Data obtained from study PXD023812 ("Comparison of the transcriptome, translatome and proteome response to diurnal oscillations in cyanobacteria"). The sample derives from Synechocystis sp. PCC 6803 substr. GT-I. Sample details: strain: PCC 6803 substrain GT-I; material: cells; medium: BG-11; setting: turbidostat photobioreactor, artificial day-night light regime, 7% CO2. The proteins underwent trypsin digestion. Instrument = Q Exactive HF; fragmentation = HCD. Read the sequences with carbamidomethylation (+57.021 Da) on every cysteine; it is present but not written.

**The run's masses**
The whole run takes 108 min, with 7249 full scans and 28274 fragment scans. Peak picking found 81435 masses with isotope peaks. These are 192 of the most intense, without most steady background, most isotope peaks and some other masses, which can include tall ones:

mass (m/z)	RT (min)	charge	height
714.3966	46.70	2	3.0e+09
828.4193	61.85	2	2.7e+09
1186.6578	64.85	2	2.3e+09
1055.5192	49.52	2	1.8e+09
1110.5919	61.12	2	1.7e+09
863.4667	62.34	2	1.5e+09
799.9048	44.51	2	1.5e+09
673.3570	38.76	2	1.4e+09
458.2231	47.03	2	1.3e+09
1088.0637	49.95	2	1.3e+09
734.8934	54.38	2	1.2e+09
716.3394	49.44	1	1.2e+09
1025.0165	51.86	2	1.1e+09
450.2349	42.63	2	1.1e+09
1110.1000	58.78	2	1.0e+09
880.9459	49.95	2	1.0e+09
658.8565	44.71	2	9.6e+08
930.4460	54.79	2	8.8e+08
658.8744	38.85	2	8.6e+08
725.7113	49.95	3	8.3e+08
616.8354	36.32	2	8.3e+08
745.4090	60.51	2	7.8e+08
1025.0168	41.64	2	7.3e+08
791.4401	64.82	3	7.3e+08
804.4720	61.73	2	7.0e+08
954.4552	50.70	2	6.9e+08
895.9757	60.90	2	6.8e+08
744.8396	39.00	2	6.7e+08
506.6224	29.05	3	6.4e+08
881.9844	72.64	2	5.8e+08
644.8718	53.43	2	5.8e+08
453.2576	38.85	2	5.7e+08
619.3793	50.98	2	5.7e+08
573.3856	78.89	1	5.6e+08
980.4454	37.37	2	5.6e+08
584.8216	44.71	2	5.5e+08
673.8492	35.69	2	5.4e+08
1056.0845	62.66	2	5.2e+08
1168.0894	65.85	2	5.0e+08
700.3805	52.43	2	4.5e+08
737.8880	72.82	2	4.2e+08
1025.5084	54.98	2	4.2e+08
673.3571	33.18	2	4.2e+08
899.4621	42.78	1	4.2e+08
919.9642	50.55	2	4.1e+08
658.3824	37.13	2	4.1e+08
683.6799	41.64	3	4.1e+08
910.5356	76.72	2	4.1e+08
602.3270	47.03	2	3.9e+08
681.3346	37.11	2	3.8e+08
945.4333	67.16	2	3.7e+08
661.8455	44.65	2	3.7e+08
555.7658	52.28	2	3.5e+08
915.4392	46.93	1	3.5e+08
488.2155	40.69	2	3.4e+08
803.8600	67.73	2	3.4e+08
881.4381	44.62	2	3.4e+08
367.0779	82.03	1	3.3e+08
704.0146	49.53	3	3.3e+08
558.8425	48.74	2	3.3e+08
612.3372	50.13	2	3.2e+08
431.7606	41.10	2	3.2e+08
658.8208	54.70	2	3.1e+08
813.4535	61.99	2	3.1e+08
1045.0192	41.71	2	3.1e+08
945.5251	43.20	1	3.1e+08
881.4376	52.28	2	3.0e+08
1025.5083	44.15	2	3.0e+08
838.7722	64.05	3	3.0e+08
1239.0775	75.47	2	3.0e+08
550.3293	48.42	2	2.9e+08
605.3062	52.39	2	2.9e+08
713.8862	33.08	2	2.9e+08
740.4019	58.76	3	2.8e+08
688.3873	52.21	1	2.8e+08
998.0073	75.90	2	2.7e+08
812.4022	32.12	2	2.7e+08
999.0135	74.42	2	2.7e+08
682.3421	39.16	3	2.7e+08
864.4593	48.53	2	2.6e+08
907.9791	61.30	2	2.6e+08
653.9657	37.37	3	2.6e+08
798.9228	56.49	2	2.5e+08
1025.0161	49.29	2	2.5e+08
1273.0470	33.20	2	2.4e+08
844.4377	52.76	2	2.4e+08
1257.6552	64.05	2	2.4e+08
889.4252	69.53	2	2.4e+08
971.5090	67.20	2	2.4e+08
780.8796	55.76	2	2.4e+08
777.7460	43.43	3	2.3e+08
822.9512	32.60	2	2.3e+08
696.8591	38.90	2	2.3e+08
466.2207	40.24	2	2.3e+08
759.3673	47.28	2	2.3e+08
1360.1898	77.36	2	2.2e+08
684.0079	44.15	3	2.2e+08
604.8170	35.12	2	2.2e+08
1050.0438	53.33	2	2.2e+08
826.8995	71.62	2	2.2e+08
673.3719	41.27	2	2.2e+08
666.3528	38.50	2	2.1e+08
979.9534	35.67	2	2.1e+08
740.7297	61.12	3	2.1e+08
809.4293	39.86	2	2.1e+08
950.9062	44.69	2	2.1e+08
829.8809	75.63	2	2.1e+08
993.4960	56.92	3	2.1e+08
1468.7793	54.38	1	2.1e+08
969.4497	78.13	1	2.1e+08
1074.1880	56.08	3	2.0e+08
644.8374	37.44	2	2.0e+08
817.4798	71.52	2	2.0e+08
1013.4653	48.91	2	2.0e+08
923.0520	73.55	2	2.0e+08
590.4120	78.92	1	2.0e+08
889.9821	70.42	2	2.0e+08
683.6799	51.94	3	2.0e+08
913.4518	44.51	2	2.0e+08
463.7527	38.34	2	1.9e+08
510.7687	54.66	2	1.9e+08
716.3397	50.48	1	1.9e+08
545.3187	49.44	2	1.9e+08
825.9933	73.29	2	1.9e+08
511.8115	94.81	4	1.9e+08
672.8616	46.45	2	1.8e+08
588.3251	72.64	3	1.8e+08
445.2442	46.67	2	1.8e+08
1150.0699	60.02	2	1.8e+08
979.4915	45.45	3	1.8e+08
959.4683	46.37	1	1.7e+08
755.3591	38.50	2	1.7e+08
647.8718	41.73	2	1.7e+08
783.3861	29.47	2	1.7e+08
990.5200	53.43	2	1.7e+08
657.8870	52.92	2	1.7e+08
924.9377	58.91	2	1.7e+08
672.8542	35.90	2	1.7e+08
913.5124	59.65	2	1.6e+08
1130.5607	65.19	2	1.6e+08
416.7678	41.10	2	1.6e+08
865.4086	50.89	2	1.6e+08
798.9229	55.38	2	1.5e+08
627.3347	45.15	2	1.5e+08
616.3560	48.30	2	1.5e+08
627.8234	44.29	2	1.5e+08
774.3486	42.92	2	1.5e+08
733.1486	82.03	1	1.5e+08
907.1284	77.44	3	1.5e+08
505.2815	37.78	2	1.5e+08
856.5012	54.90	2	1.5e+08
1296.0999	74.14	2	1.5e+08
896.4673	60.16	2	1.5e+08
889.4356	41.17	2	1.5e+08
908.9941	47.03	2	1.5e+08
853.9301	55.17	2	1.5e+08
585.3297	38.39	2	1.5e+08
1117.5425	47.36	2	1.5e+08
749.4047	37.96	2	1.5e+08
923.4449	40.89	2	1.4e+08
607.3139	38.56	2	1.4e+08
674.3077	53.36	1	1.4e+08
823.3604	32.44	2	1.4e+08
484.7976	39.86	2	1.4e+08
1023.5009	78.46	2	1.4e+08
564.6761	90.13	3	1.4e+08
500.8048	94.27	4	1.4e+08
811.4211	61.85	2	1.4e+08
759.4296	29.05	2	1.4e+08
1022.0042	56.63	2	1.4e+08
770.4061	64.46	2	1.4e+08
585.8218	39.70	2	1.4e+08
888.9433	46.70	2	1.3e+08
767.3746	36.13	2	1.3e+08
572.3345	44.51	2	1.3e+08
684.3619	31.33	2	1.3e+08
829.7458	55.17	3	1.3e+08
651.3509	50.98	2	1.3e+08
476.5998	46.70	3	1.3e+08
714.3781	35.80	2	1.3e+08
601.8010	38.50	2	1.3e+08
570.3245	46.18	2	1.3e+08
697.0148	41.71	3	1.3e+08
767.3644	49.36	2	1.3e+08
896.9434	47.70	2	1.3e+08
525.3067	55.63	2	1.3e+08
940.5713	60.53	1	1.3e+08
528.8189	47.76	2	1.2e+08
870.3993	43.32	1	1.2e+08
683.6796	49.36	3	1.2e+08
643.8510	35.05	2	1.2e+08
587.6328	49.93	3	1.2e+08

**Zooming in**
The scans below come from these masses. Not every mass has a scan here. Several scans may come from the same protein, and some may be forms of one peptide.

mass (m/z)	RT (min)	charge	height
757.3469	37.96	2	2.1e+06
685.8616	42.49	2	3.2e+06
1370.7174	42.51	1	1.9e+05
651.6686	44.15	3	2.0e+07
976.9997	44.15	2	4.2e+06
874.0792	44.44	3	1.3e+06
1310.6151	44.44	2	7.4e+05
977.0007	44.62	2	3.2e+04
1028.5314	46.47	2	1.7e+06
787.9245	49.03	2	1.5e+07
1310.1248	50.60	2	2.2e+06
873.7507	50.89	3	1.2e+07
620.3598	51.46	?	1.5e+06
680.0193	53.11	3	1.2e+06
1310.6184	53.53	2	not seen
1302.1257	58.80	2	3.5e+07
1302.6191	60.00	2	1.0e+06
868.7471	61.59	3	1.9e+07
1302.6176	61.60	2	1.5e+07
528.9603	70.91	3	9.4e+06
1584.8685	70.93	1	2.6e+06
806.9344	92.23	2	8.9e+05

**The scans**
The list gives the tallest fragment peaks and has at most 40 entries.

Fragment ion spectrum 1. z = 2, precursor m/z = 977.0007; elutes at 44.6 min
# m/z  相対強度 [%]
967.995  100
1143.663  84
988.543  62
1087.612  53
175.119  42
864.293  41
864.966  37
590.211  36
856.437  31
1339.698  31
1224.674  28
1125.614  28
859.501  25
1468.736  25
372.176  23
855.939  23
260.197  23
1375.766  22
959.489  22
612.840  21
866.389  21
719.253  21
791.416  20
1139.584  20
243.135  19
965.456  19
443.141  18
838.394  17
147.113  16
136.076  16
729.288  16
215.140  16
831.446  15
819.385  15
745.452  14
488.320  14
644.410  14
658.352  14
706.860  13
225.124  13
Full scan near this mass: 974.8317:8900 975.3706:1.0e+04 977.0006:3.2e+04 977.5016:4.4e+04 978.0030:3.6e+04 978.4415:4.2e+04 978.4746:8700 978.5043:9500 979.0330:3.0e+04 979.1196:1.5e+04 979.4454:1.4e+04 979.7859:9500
Top candidate: EIELEDHVENTGVSLIR
Match probability: 99%
Other candidates: none in contention
Fragment ions: parent-H2O^2 = 968.00; y9 = 988.54; y10 = 1087.61; y1 = 175.12; y15^2 13C = 856.44; y12 = 1339.70; y11 = 1224.67; y8 = 859.50; y13 = 1468.74; b3 = 372.18; y15^2 = 855.94; y11^2 = 612.84; b7 = 866.39; y14^2 = 791.42; b2 = 243.14; b8 = 965.46; a7 = 838.39; a2 = 215.14; y7 = 745.45; y4 = 488.32; y6 = 644.41; b2-H2O = 225.12

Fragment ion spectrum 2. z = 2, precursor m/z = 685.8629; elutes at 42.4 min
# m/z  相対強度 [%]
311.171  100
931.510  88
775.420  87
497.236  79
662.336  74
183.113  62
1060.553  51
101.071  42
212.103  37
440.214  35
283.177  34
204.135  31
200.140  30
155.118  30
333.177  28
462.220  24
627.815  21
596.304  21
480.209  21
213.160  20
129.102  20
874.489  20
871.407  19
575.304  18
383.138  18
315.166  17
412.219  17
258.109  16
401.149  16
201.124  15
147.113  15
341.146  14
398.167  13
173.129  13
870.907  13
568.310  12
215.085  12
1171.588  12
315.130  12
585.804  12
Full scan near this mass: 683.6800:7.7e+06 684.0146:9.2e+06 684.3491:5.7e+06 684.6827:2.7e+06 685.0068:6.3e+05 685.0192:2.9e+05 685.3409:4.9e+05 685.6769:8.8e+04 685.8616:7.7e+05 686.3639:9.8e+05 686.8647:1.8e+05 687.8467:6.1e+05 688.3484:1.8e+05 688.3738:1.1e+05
Top candidate: (+26)-VGQEGVISLEEGK
Match probability: 90%
Other candidates: none in contention
Fragment ions: b3 = 311.17; y9 = 931.51; y7 = 775.42; b5 = 497.24; y6 = 662.34; b2 = 183.11; y10 = 1060.55; immonium Q = 101.07; b4 = 440.21; a3 = 283.18; y2 = 204.14; a2 = 155.12; y3 = 333.18; y4 = 462.22; b6 = 596.30; b5-NH3 = 480.21; internal VI = 213.16; y1-H2O = 129.10; y8 = 874.49; y5 = 575.30; y3-H2O = 315.17; a4 = 412.22; internal QE = 258.11; internal IS = 201.12; y1 = 147.11; internal IS-CO = 173.13; a6 = 568.31; y11-NH3 = 1171.59; internal GQE = 315.13; y11-H2O^2 = 585.80

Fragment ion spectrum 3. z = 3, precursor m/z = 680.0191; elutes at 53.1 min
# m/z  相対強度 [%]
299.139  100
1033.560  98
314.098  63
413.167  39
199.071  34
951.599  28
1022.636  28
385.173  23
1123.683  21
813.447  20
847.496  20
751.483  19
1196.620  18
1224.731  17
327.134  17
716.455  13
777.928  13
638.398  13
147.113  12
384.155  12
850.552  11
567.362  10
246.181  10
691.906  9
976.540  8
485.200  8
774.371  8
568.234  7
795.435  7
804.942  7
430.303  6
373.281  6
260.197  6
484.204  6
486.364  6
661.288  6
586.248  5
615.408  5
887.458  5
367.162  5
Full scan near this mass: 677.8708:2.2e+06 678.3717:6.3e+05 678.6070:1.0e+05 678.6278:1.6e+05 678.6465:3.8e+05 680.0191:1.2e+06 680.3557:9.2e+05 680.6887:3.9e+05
Top candidate: TN(-nh3)DVAGDGTTTATVLAHAIVK
Match probability: 75%
Other candidates: none in contention
Fragment ions: b3 = 314.10; b4 = 413.17; b2 = 199.07; y9 = 951.60; y10 = 1022.64; a4 = 385.17; y11 = 1123.68; y17^2 = 813.45; y7 = 751.48; y12 = 1224.73; y16^2 = 777.93; y6 = 638.40; y1 = 147.11; y8 = 850.55; y5 = 567.36; y2 = 246.18; y14^2 = 691.91; y4 = 430.30; b5 = 484.20

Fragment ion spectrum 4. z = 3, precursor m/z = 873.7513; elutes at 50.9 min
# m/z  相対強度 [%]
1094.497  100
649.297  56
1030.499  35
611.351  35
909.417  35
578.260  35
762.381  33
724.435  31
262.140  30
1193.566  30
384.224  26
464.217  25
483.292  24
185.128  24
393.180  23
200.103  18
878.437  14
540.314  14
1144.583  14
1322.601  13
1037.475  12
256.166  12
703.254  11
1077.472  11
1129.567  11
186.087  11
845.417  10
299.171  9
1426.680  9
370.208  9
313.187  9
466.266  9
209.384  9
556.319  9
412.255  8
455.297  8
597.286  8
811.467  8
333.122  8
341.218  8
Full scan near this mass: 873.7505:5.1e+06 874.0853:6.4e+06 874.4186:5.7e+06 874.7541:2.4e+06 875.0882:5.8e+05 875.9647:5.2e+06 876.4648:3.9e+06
Top candidate: AIAQVGAISAGNDEEVGQM(ox)IANAMDK
Match probability: 99%
Other candidates: none in contention
Fragment ions: y10 = 1094.50; y6 = 649.30; y10-CH4SO = 1030.50; b7 = 611.35; y8 = 909.42; y5 = 578.26; y7 = 762.38; b8 = 724.44; y2 = 262.14; y11 = 1193.57; b4 = 384.22; y4 = 464.22; b5 = 483.29; b2 = 185.13; y3 = 393.18; internal AQ = 200.10; b6 = 540.31; y12 = 1322.60; y9 = 1037.48; b3 = 256.17; y10-NH3 = 1077.47; y11-CH4SO = 1129.57; internal GQ = 186.09; y8-CH4SO = 845.42; internal AQV = 299.17; b15 = 1426.68; internal IANA = 370.21; internal IAQ = 313.19; b5-NH3 = 466.27; internal IAQV = 412.26; a5 = 455.30; y11^2 = 597.29; b9 = 811.47; internal GQM(ox) = 333.12; internal VGAI = 341.22

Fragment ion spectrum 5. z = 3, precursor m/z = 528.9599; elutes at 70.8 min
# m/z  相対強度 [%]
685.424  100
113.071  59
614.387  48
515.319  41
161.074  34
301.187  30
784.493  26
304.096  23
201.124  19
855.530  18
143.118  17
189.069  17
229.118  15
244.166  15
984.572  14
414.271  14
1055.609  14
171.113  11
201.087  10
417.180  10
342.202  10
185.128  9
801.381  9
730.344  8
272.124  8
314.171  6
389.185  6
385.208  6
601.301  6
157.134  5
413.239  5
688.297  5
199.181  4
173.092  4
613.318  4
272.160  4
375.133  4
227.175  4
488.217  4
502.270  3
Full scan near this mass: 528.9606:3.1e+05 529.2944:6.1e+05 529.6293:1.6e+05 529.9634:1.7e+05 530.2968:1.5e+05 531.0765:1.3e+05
Top candidate: GMDILAEAVAVTLGPK
Match probability: 99%
Other candidates: none in contention
Fragment ions: y7 = 685.42; y6 = 614.39; y5 = 515.32; a2 = 161.07; y3 = 301.19; y8 = 784.49; b3 = 304.10; internal VT = 201.12; y9 = 855.53; internal AV-CO = 143.12; b2 = 189.07; internal DI = 229.12; y2 = 244.17; y10 = 984.57; y4 = 414.27; y11 = 1055.61; internal AV = 171.11; internal AE = 201.09; b4 = 417.18; internal DIL = 342.20; internal LA = 185.13; b8 = 801.38; b7 = 730.34; internal AEA = 272.12; internal LAE = 314.17; a4 = 389.19; internal LAEA = 385.21; b6 = 601.30; internal LA-CO = 157.13; internal DILA = 413.24; internal IL-CO = 199.18; internal AE-CO = 173.09; internal AVT = 272.16; internal IL = 227.18

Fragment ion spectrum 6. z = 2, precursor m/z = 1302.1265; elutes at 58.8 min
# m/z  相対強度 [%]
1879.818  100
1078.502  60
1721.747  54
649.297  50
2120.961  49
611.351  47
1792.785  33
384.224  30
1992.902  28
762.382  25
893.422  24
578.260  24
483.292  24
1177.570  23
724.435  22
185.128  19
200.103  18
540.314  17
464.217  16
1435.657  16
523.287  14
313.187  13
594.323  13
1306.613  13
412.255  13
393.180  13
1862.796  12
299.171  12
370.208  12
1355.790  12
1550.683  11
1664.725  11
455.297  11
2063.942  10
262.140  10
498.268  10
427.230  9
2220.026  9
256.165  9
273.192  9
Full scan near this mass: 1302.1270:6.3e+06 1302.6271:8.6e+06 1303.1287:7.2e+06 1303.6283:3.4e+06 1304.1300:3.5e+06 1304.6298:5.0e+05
Compared with scan 4, this peptide measures about 15.99 Da lighter. Shared peaks include that scan's b7, b8, y2, y3, y4, y5, y6 and y7. Shifted by that mass: scan 4's y8 to 893.42, y10 to 1078.50, y11 to 1177.57, y12 to 1306.61.
Top candidate: AIAQVGAISAGNDEEVGQMIANAMDK
Match probability: 99%
Other candidates: none in contention
Fragment ions: y18 = 1879.82; y10 = 1078.50; y16 = 1721.75; y6 = 649.30; y21 = 2120.96; b7 = 611.35; y17 = 1792.79; b4 = 384.22; y19 = 1992.90; y7 = 762.38; y8 = 893.42; y5 = 578.26; b5 = 483.29; y11 = 1177.57; b8 = 724.44; b2 = 185.13; internal AQ = 200.10; b6 = 540.31; y4 = 464.22; y13 = 1435.66; b6-NH3 = 523.29; internal IAQ = 313.19; b7-NH3 = 594.32; y12 = 1306.61; internal IAQV = 412.26; y3 = 393.18; y18-NH3 = 1862.80; internal AQV = 299.17; internal IANA = 370.21; y14 = 1550.68; y15 = 1664.73; a5 = 455.30; y20 = 2063.94; y2 = 262.14; y22 = 2220.03; b3 = 256.17

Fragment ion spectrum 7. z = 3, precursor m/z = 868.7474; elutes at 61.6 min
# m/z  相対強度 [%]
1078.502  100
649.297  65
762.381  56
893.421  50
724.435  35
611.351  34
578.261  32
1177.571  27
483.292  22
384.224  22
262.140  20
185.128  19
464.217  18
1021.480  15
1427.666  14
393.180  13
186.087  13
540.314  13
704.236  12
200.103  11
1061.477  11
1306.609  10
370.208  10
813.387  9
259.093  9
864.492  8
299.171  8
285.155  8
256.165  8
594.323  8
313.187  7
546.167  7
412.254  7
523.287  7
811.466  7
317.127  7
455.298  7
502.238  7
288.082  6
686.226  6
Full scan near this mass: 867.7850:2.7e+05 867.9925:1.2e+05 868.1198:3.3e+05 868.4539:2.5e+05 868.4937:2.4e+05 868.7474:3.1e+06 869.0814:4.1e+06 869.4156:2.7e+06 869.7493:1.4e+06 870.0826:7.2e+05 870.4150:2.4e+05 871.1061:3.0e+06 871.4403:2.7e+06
Against scan 6, this peptide measures about 0.98 Da heavier. Shared peaks include scan 6's y4, y5, y6, y7, y8, y10, y11 and y12.
Top candidate: AIAQVGAISAGN(deam)DEEVGQMIANAMDK
Match probability: 90%
Other candidates: none in contention
Fragment ions: y10 = 1078.50; y6 = 649.30; y7 = 762.38; y8 = 893.42; b8 = 724.44; b7 = 611.35; y5 = 578.26; y11 = 1177.57; b5 = 483.29; b4 = 384.22; y2 = 262.14; b2 = 185.13; y4 = 464.22; y9 = 1021.48; b15 = 1427.67; y3 = 393.18; internal GQ = 186.09; b6 = 540.31; internal AQ = 200.10; y21^2 = 1061.48; y12 = 1306.61; internal IANA = 370.21; internal EE = 259.09; b10-H2O = 864.49; internal AQV = 299.17; internal QVG = 285.16; b3 = 256.17; b7-NH3 = 594.32; internal IAQ = 313.19; internal IAQV = 412.25; b6-NH3 = 523.29; b9 = 811.47; internal GQM = 317.13; a5 = 455.30; y9-H2O^2 = 502.24; internal GN(deam)D = 288.08

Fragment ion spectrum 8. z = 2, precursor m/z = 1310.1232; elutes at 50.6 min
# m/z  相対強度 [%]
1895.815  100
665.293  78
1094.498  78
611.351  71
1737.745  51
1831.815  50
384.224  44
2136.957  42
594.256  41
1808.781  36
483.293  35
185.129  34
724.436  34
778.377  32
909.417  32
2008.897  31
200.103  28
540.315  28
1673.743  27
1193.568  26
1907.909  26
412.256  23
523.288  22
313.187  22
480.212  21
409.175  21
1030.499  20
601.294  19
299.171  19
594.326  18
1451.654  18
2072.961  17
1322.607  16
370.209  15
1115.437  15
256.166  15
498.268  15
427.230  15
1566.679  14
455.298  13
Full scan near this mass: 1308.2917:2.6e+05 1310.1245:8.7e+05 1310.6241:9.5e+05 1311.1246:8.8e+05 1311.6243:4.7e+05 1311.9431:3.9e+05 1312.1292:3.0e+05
Same neutral mass as scan 4, in a different charge state and at about the same time. A modification may sit on another residue here, which would move the fragments between the two sites. Shared peaks include that scan's b5, b6, b7, b8, y8, y10, y11 and y12.
Top candidate: AIAQVGAISAGNDEEVGQMIANAM(ox)DK
Match probability: 99%
Other candidates: none in contention
Fragment ions: y18 = 1895.82; y6 = 665.29; y10 = 1094.50; b7 = 611.35; y16 = 1737.75; y18-CH4SO = 1831.82; b4 = 384.22; y21 = 2136.96; y5 = 594.26; y17 = 1808.78; b5 = 483.29; b2 = 185.13; b8 = 724.44; y7 = 778.38; y8 = 909.42; y19 = 2008.90; internal AQ = 200.10; b6 = 540.32; y16-CH4SO = 1673.74; y11 = 1193.57; internal IAQV = 412.26; b6-NH3 = 523.29; internal IAQ = 313.19; y4 = 480.21; y3 = 409.18; y10-CH4SO = 1030.50; y6-CH4SO = 601.29; internal AQV = 299.17; b7-NH3 = 594.33; y13 = 1451.65; y21-CH4SO = 2072.96; y12 = 1322.61; internal IANA = 370.21; b3 = 256.17; y14 = 1566.68; a5 = 455.30

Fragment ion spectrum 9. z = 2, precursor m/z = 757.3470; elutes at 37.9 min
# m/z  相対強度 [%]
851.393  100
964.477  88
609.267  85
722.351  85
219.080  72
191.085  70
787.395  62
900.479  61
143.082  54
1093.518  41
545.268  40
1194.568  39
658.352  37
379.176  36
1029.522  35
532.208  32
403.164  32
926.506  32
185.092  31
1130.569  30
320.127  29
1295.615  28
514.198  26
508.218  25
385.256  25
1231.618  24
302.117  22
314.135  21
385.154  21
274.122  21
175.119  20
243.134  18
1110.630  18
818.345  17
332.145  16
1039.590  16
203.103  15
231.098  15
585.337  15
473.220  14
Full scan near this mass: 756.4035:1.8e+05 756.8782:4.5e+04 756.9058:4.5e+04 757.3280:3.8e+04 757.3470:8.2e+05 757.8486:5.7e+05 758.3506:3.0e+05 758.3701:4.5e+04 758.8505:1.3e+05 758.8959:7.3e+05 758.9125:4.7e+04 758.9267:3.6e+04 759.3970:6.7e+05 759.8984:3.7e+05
Top candidate: SMTTELEITEGM(ox)R
Match probability: 99%
Other candidates: none in contention
Fragment ions: y7 = 851.39; y8 = 964.48; y5 = 609.27; y6 = 722.35; b2 = 219.08; a2 = 191.09; y7-CH4SO = 787.40; y8-CH4SO = 900.48; y9 = 1093.52; y5-CH4SO = 545.27; y10 = 1194.57; y6-CH4SO = 658.35; y3 = 379.18; y9-CH4SO = 1029.52; b5-H2O = 532.21; b4-H2O = 403.16; internal TT-H2O = 185.09; y10-CH4SO = 1130.57; b3 = 320.13; y11 = 1295.62; y4 = 508.22; y11-CH4SO = 1231.62; b3-H2O = 302.12; internal TTE-H2O = 314.14; y1 = 175.12; internal EL = 243.13; internal TTE = 332.15; internal TT = 203.10; internal TE = 231.10

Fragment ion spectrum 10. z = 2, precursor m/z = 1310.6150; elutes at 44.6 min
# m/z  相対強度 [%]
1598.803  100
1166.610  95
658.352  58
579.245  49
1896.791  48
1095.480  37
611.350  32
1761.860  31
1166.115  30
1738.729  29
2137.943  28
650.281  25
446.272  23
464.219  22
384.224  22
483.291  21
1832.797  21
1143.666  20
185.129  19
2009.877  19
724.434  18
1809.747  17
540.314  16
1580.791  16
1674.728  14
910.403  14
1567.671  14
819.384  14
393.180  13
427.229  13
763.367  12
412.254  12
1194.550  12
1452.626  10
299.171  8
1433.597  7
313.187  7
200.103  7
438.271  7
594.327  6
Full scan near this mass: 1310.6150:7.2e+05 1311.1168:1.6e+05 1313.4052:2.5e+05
Compared with scan 4, this peptide measures about 0.98 Da heavier. Recurring here: scan 4's b2, b4, b5, b6, b7, b8, y3 and y4. Moved by the same mass: that scan's y5 to 579.25, y6 to 650.28, y7 to 763.37, y8 to 910.40, y10 to 1095.48.
Top candidate: AIAQVGAISAGNDEEVGQM(ox)IAN(deam)AMDK
Match probability: 98%
Other candidates: none in contention
Fragment ions: y5 = 579.25; y18 = 1896.79; y10 = 1095.48; b7 = 611.35; y16 = 1738.73; y21 = 2137.94; y6 = 650.28; y4 = 464.22; b4 = 384.22; b5 = 483.29; y18-CH4SO = 1832.80; b2 = 185.13; y19 = 2009.88; b8 = 724.43; y17 = 1809.75; b6 = 540.31; y16-CH4SO = 1674.73; y8 = 910.40; y14 = 1567.67; y3 = 393.18; y7 = 763.37; internal IAQV = 412.25; y11 = 1194.55; y13 = 1452.63; internal AQV = 299.17; internal IAQ = 313.19; internal AQ = 200.10; b7-NH3 = 594.33

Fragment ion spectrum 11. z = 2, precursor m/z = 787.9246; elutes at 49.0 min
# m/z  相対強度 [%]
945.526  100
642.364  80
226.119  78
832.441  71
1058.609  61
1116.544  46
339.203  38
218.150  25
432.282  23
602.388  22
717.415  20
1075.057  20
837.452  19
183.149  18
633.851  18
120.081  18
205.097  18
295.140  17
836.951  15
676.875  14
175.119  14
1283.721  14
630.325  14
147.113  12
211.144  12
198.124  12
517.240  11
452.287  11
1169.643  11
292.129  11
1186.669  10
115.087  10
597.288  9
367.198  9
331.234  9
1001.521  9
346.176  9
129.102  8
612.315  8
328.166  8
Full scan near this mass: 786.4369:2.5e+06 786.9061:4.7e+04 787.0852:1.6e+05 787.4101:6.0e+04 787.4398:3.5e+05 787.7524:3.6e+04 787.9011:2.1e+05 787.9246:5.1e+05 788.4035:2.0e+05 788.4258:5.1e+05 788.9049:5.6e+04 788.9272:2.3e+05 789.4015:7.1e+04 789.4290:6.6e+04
Top candidate: FGSPQIIN(deam)DGITIAK
Match probability: 99%
Other candidates: none in contention
Fragment ions: y9 = 945.53; y12^2 = 642.36; internal PQ = 226.12; y8 = 832.44; y10 = 1058.61; internal PQI = 339.20; y2 = 218.15; y4 = 432.28; y6 = 602.39; y7 = 717.42; y12-NH3^2 = 633.85; immonium F = 120.08; b2 = 205.10; y13-H2O^2 = 676.88; y12 = 1283.72; b6 = 630.33; y1 = 147.11; internal PQ-CO = 198.12; b5 = 517.24; internal PQII = 452.29; y11-NH3 = 1169.64; b3 = 292.13; y11 = 1186.67; y3 = 331.23; y1-H2O = 129.10; b6-H2O = 612.32

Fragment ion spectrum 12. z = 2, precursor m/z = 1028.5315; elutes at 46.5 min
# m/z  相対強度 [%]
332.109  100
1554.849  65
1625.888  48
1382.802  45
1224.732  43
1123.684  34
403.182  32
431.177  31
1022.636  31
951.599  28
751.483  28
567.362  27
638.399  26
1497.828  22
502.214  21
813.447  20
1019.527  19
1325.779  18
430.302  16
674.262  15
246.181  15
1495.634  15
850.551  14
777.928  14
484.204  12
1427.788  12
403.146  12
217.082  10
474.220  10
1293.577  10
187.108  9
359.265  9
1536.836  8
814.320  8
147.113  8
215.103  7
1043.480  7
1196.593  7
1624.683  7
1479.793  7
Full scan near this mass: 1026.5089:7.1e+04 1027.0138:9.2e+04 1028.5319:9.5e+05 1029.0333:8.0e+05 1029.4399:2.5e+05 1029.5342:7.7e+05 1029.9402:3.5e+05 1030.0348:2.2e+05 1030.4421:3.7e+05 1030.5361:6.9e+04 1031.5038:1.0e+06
Top candidate: TN(deam)DVAGDGTTTATVLAHAIVK
Match probability: 98%
Other candidates: none in contention
Fragment ions: b3 = 332.11; y16 = 1554.85; y17 = 1625.89; y14 = 1382.80; y12 = 1224.73; y11 = 1123.68; a4 = 403.18; b4 = 431.18; y10 = 1022.64; y9 = 951.60; y7 = 751.48; y5 = 567.36; y6 = 638.40; y15 = 1497.83; b5 = 502.21; y17^2 = 813.45; parent-H2O^2 = 1019.53; y13 = 1325.78; y4 = 430.30; b7 = 674.26; y2 = 246.18; y8 = 850.55; y16^2 = 777.93; b5-H2O = 484.20; b2 = 217.08; a5 = 474.22; internal DV-CO = 187.11; y3 = 359.27; y16-H2O = 1536.84; b9-H2O = 814.32; y1 = 147.11; internal DV = 215.10

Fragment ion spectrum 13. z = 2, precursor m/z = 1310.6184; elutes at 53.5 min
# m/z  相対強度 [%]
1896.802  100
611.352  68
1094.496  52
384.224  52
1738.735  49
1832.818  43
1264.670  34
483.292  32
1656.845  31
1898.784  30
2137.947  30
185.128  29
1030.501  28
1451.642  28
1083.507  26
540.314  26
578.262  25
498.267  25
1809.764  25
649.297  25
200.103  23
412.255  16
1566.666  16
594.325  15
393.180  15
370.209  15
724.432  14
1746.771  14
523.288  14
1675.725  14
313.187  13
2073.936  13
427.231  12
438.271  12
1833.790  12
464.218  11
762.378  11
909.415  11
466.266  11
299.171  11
Same precursor as scan 10, but 9 min later. A modification may sit on another residue here, which would move the fragments between the two sites. Recurring here: that scan's b7, b8, y3, y4, y16, y17, y18 and y21.
Top candidate: AIAQVGAISAGN(deam)DEEVGQM(ox)IANAMDK
Match probability: 98%
Other candidates: none in contention
Fragment ions: y18 = 1896.80; b7 = 611.35; y10 = 1094.50; b4 = 384.22; y16 = 1738.74; b5 = 483.29; y21 = 2137.95; b2 = 185.13; y10-CH4SO = 1030.50; y13 = 1451.64; b6 = 540.31; y5 = 578.26; y17 = 1809.76; y6 = 649.30; internal AQ = 200.10; internal IAQV = 412.26; y14 = 1566.67; b7-NH3 = 594.33; y3 = 393.18; internal IANA = 370.21; b8 = 724.43; b6-NH3 = 523.29; internal IAQ = 313.19; y21-CH4SO = 2073.94; y4 = 464.22; y7 = 762.38; y8 = 909.42; b5-NH3 = 466.27; internal AQV = 299.17

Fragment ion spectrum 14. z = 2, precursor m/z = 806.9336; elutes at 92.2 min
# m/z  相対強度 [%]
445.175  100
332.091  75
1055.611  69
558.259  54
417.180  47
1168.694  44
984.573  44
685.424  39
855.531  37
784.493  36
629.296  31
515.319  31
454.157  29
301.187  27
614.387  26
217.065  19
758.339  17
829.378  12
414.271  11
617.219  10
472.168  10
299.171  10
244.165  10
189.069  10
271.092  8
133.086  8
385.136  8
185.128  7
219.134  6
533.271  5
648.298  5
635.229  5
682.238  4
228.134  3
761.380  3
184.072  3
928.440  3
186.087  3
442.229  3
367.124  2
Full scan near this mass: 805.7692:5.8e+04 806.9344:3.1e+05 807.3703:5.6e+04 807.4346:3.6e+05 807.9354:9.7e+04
Compared with scan 5, the neutral mass is about 27.99 Da heavier. Recurring here: scan 5's y4, y5, y6, y7, y8, y9, y10 and y11. Shifted by that mass: scan 5's b2 to 217.07, b3 to 332.09, b4 to 445.18, b6 to 629.30, b7 to 758.34.
Top candidate: (fo)-GMDILAEAVAVTLGPK
Match probability: 90%
Other candidates: none in contention
Fragment ions: b4 = 445.18; b3 = 332.09; y11 = 1055.61; b5 = 558.26; a4 = 417.18; y12 = 1168.69; y10 = 984.57; y7 = 685.42; y9 = 855.53; y8 = 784.49; b6 = 629.30; y5 = 515.32; y3 = 301.19; y6 = 614.39; b2 = 217.07; b7 = 758.34; b8 = 829.38; y4 = 414.27; y2 = 244.17; a2 = 189.07; internal LA = 185.13; b9 = 928.44

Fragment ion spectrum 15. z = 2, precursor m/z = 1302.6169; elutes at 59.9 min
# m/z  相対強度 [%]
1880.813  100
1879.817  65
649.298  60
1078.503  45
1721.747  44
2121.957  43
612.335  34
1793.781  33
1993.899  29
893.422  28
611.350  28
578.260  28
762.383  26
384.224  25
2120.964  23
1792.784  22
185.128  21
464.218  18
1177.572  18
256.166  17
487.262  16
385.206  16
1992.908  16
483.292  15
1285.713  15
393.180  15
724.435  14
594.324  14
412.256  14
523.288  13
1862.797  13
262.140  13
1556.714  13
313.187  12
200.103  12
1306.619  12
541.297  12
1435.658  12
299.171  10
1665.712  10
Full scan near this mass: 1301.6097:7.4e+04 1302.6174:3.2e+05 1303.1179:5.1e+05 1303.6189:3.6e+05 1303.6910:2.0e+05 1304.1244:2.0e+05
The same neutral mass as scan 7, at another charge, but 2 min earlier. Recurring here: scan 7's y4, y5, y6, y7, y8, y10, y11 and y12.
Top candidate: AIAQVGAISAGN(deam)DEEVGQMIANAMDK
Match probability: 60%
Other candidates: AIAQ(deam)VGAISAGNDEEVGQMIANAMDK (confidence 15%)
The peaks do not settle the modification site.
Fragment ions (best match): y18 = 1880.81; y6 = 649.30; y10 = 1078.50; y21 = 2121.96; y17 = 1793.78; y19 = 1993.90; y8 = 893.42; b7 = 611.35; y5 = 578.26; y7 = 762.38; b4 = 384.22; b2 = 185.13; y4 = 464.22; y11 = 1177.57; b3 = 256.17; b5 = 483.29; y3 = 393.18; b8 = 724.44; b7-NH3 = 594.32; internal IAQV = 412.26; b6-NH3 = 523.29; y18-H2O = 1862.80; y2 = 262.14; internal IAQ = 313.19; internal AQ = 200.10; y12 = 1306.62; y13 = 1435.66; internal AQV = 299.17; y15 = 1665.71

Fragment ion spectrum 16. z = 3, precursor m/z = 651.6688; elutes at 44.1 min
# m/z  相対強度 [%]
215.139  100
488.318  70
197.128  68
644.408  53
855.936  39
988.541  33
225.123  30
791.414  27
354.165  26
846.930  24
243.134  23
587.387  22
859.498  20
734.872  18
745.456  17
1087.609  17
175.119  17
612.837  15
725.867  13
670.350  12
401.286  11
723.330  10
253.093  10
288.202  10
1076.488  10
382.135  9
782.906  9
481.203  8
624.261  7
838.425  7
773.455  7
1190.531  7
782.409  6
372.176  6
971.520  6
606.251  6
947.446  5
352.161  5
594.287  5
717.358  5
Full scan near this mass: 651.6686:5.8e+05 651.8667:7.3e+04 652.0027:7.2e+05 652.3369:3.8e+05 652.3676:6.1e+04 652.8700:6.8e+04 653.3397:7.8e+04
The same neutral mass as scan 1, at another charge and at about the same time. Shared peaks include scan 1's y6, y7, y8, y9, y10, y11^2, y14^2 and y15^2.
Top candidate: EIELEDHVENTGVSLIR
Match probability: 99%
Other candidates: none in contention
Fragment ions: a2 = 215.14; y4 = 488.32; y6 = 644.41; y15^2 = 855.94; y9 = 988.54; b2-H2O = 225.12; y14^2 = 791.41; b3-H2O = 354.17; y15-H2O^2 = 846.93; b2 = 243.13; y5 = 587.39; y8 = 859.50; y13^2 = 734.87; y7 = 745.46; y10 = 1087.61; y1 = 175.12; y11^2 = 612.84; y13-H2O^2 = 725.87; y12^2 = 670.35; y3 = 401.29; internal DH = 253.09; y2 = 288.20; b9-H2O = 1076.49; internal EDH = 382.14; y14-NH3^2 = 782.91; internal EDHV = 481.20; b10-H2O = 1190.53; y14-H2O^2 = 782.41; b3 = 372.18; y9-NH3 = 971.52; b8-H2O = 947.45; internal DHV = 352.16

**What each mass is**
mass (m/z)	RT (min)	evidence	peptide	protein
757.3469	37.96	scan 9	SMTTELEITEGM(ox)R	groEL1
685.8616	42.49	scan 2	(+26)-VGQEGVISLEEGK	groEL1
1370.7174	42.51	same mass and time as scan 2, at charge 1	(+26)-VGQEGVISLEEGK	groEL1
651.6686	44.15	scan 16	EIELEDHVENTGVSLIR	groEL1
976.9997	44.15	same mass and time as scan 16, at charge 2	EIELEDHVENTGVSLIR	groEL1
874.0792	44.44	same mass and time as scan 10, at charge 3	AIAQVGAISAGNDEEVGQM(ox)IAN(deam)AMDK	groEL1
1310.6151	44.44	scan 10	AIAQVGAISAGNDEEVGQM(ox)IAN(deam)AMDK	groEL1
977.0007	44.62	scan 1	EIELEDHVENTGVSLIR	groEL1
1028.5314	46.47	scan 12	TN(deam)DVAGDGTTTATVLAHAIVK	groEL1
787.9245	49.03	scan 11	FGSPQIIN(deam)DGITIAK	groEL1
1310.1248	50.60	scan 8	AIAQVGAISAGNDEEVGQMIANAM(ox)DK	groEL1
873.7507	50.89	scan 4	AIAQVGAISAGNDEEVGQM(ox)IANAMDK	groEL1
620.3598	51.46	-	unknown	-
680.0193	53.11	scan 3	TN(-nh3)DVAGDGTTTATVLAHAIVK (uncertain)	groEL1, if the peptide is right
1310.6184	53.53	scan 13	AIAQVGAISAGN(deam)DEEVGQM(ox)IANAMDK	groEL1
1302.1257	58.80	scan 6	AIAQVGAISAGNDEEVGQMIANAMDK	groEL1
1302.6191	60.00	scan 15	AIAQVGAISAGN(deam)DEEVGQMIANAMDK (uncertain)	groEL1, if the peptide is right
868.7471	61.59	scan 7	AIAQVGAISAGN(deam)DEEVGQMIANAMDK	groEL1
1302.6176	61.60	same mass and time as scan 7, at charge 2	AIAQVGAISAGN(deam)DEEVGQMIANAMDK	groEL1
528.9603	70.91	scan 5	GMDILAEAVAVTLGPK	groEL1
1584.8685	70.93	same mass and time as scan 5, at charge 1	GMDILAEAVAVTLGPK	groEL1
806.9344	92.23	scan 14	(fo)-GMDILAEAVAVTLGPK	groEL1

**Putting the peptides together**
- Scans 1, 2, 4, 5, 6, 7, 8, 9, 10, 11, 12, 13, 14 and 16: 7 peptides of Chaperonin GroEL 1 (groEL1, Q05972). These scans cover residues 18-33, 43-74, 80-100 and 142-193 of its 541 residues. Scans 3 and 15 may belong here too.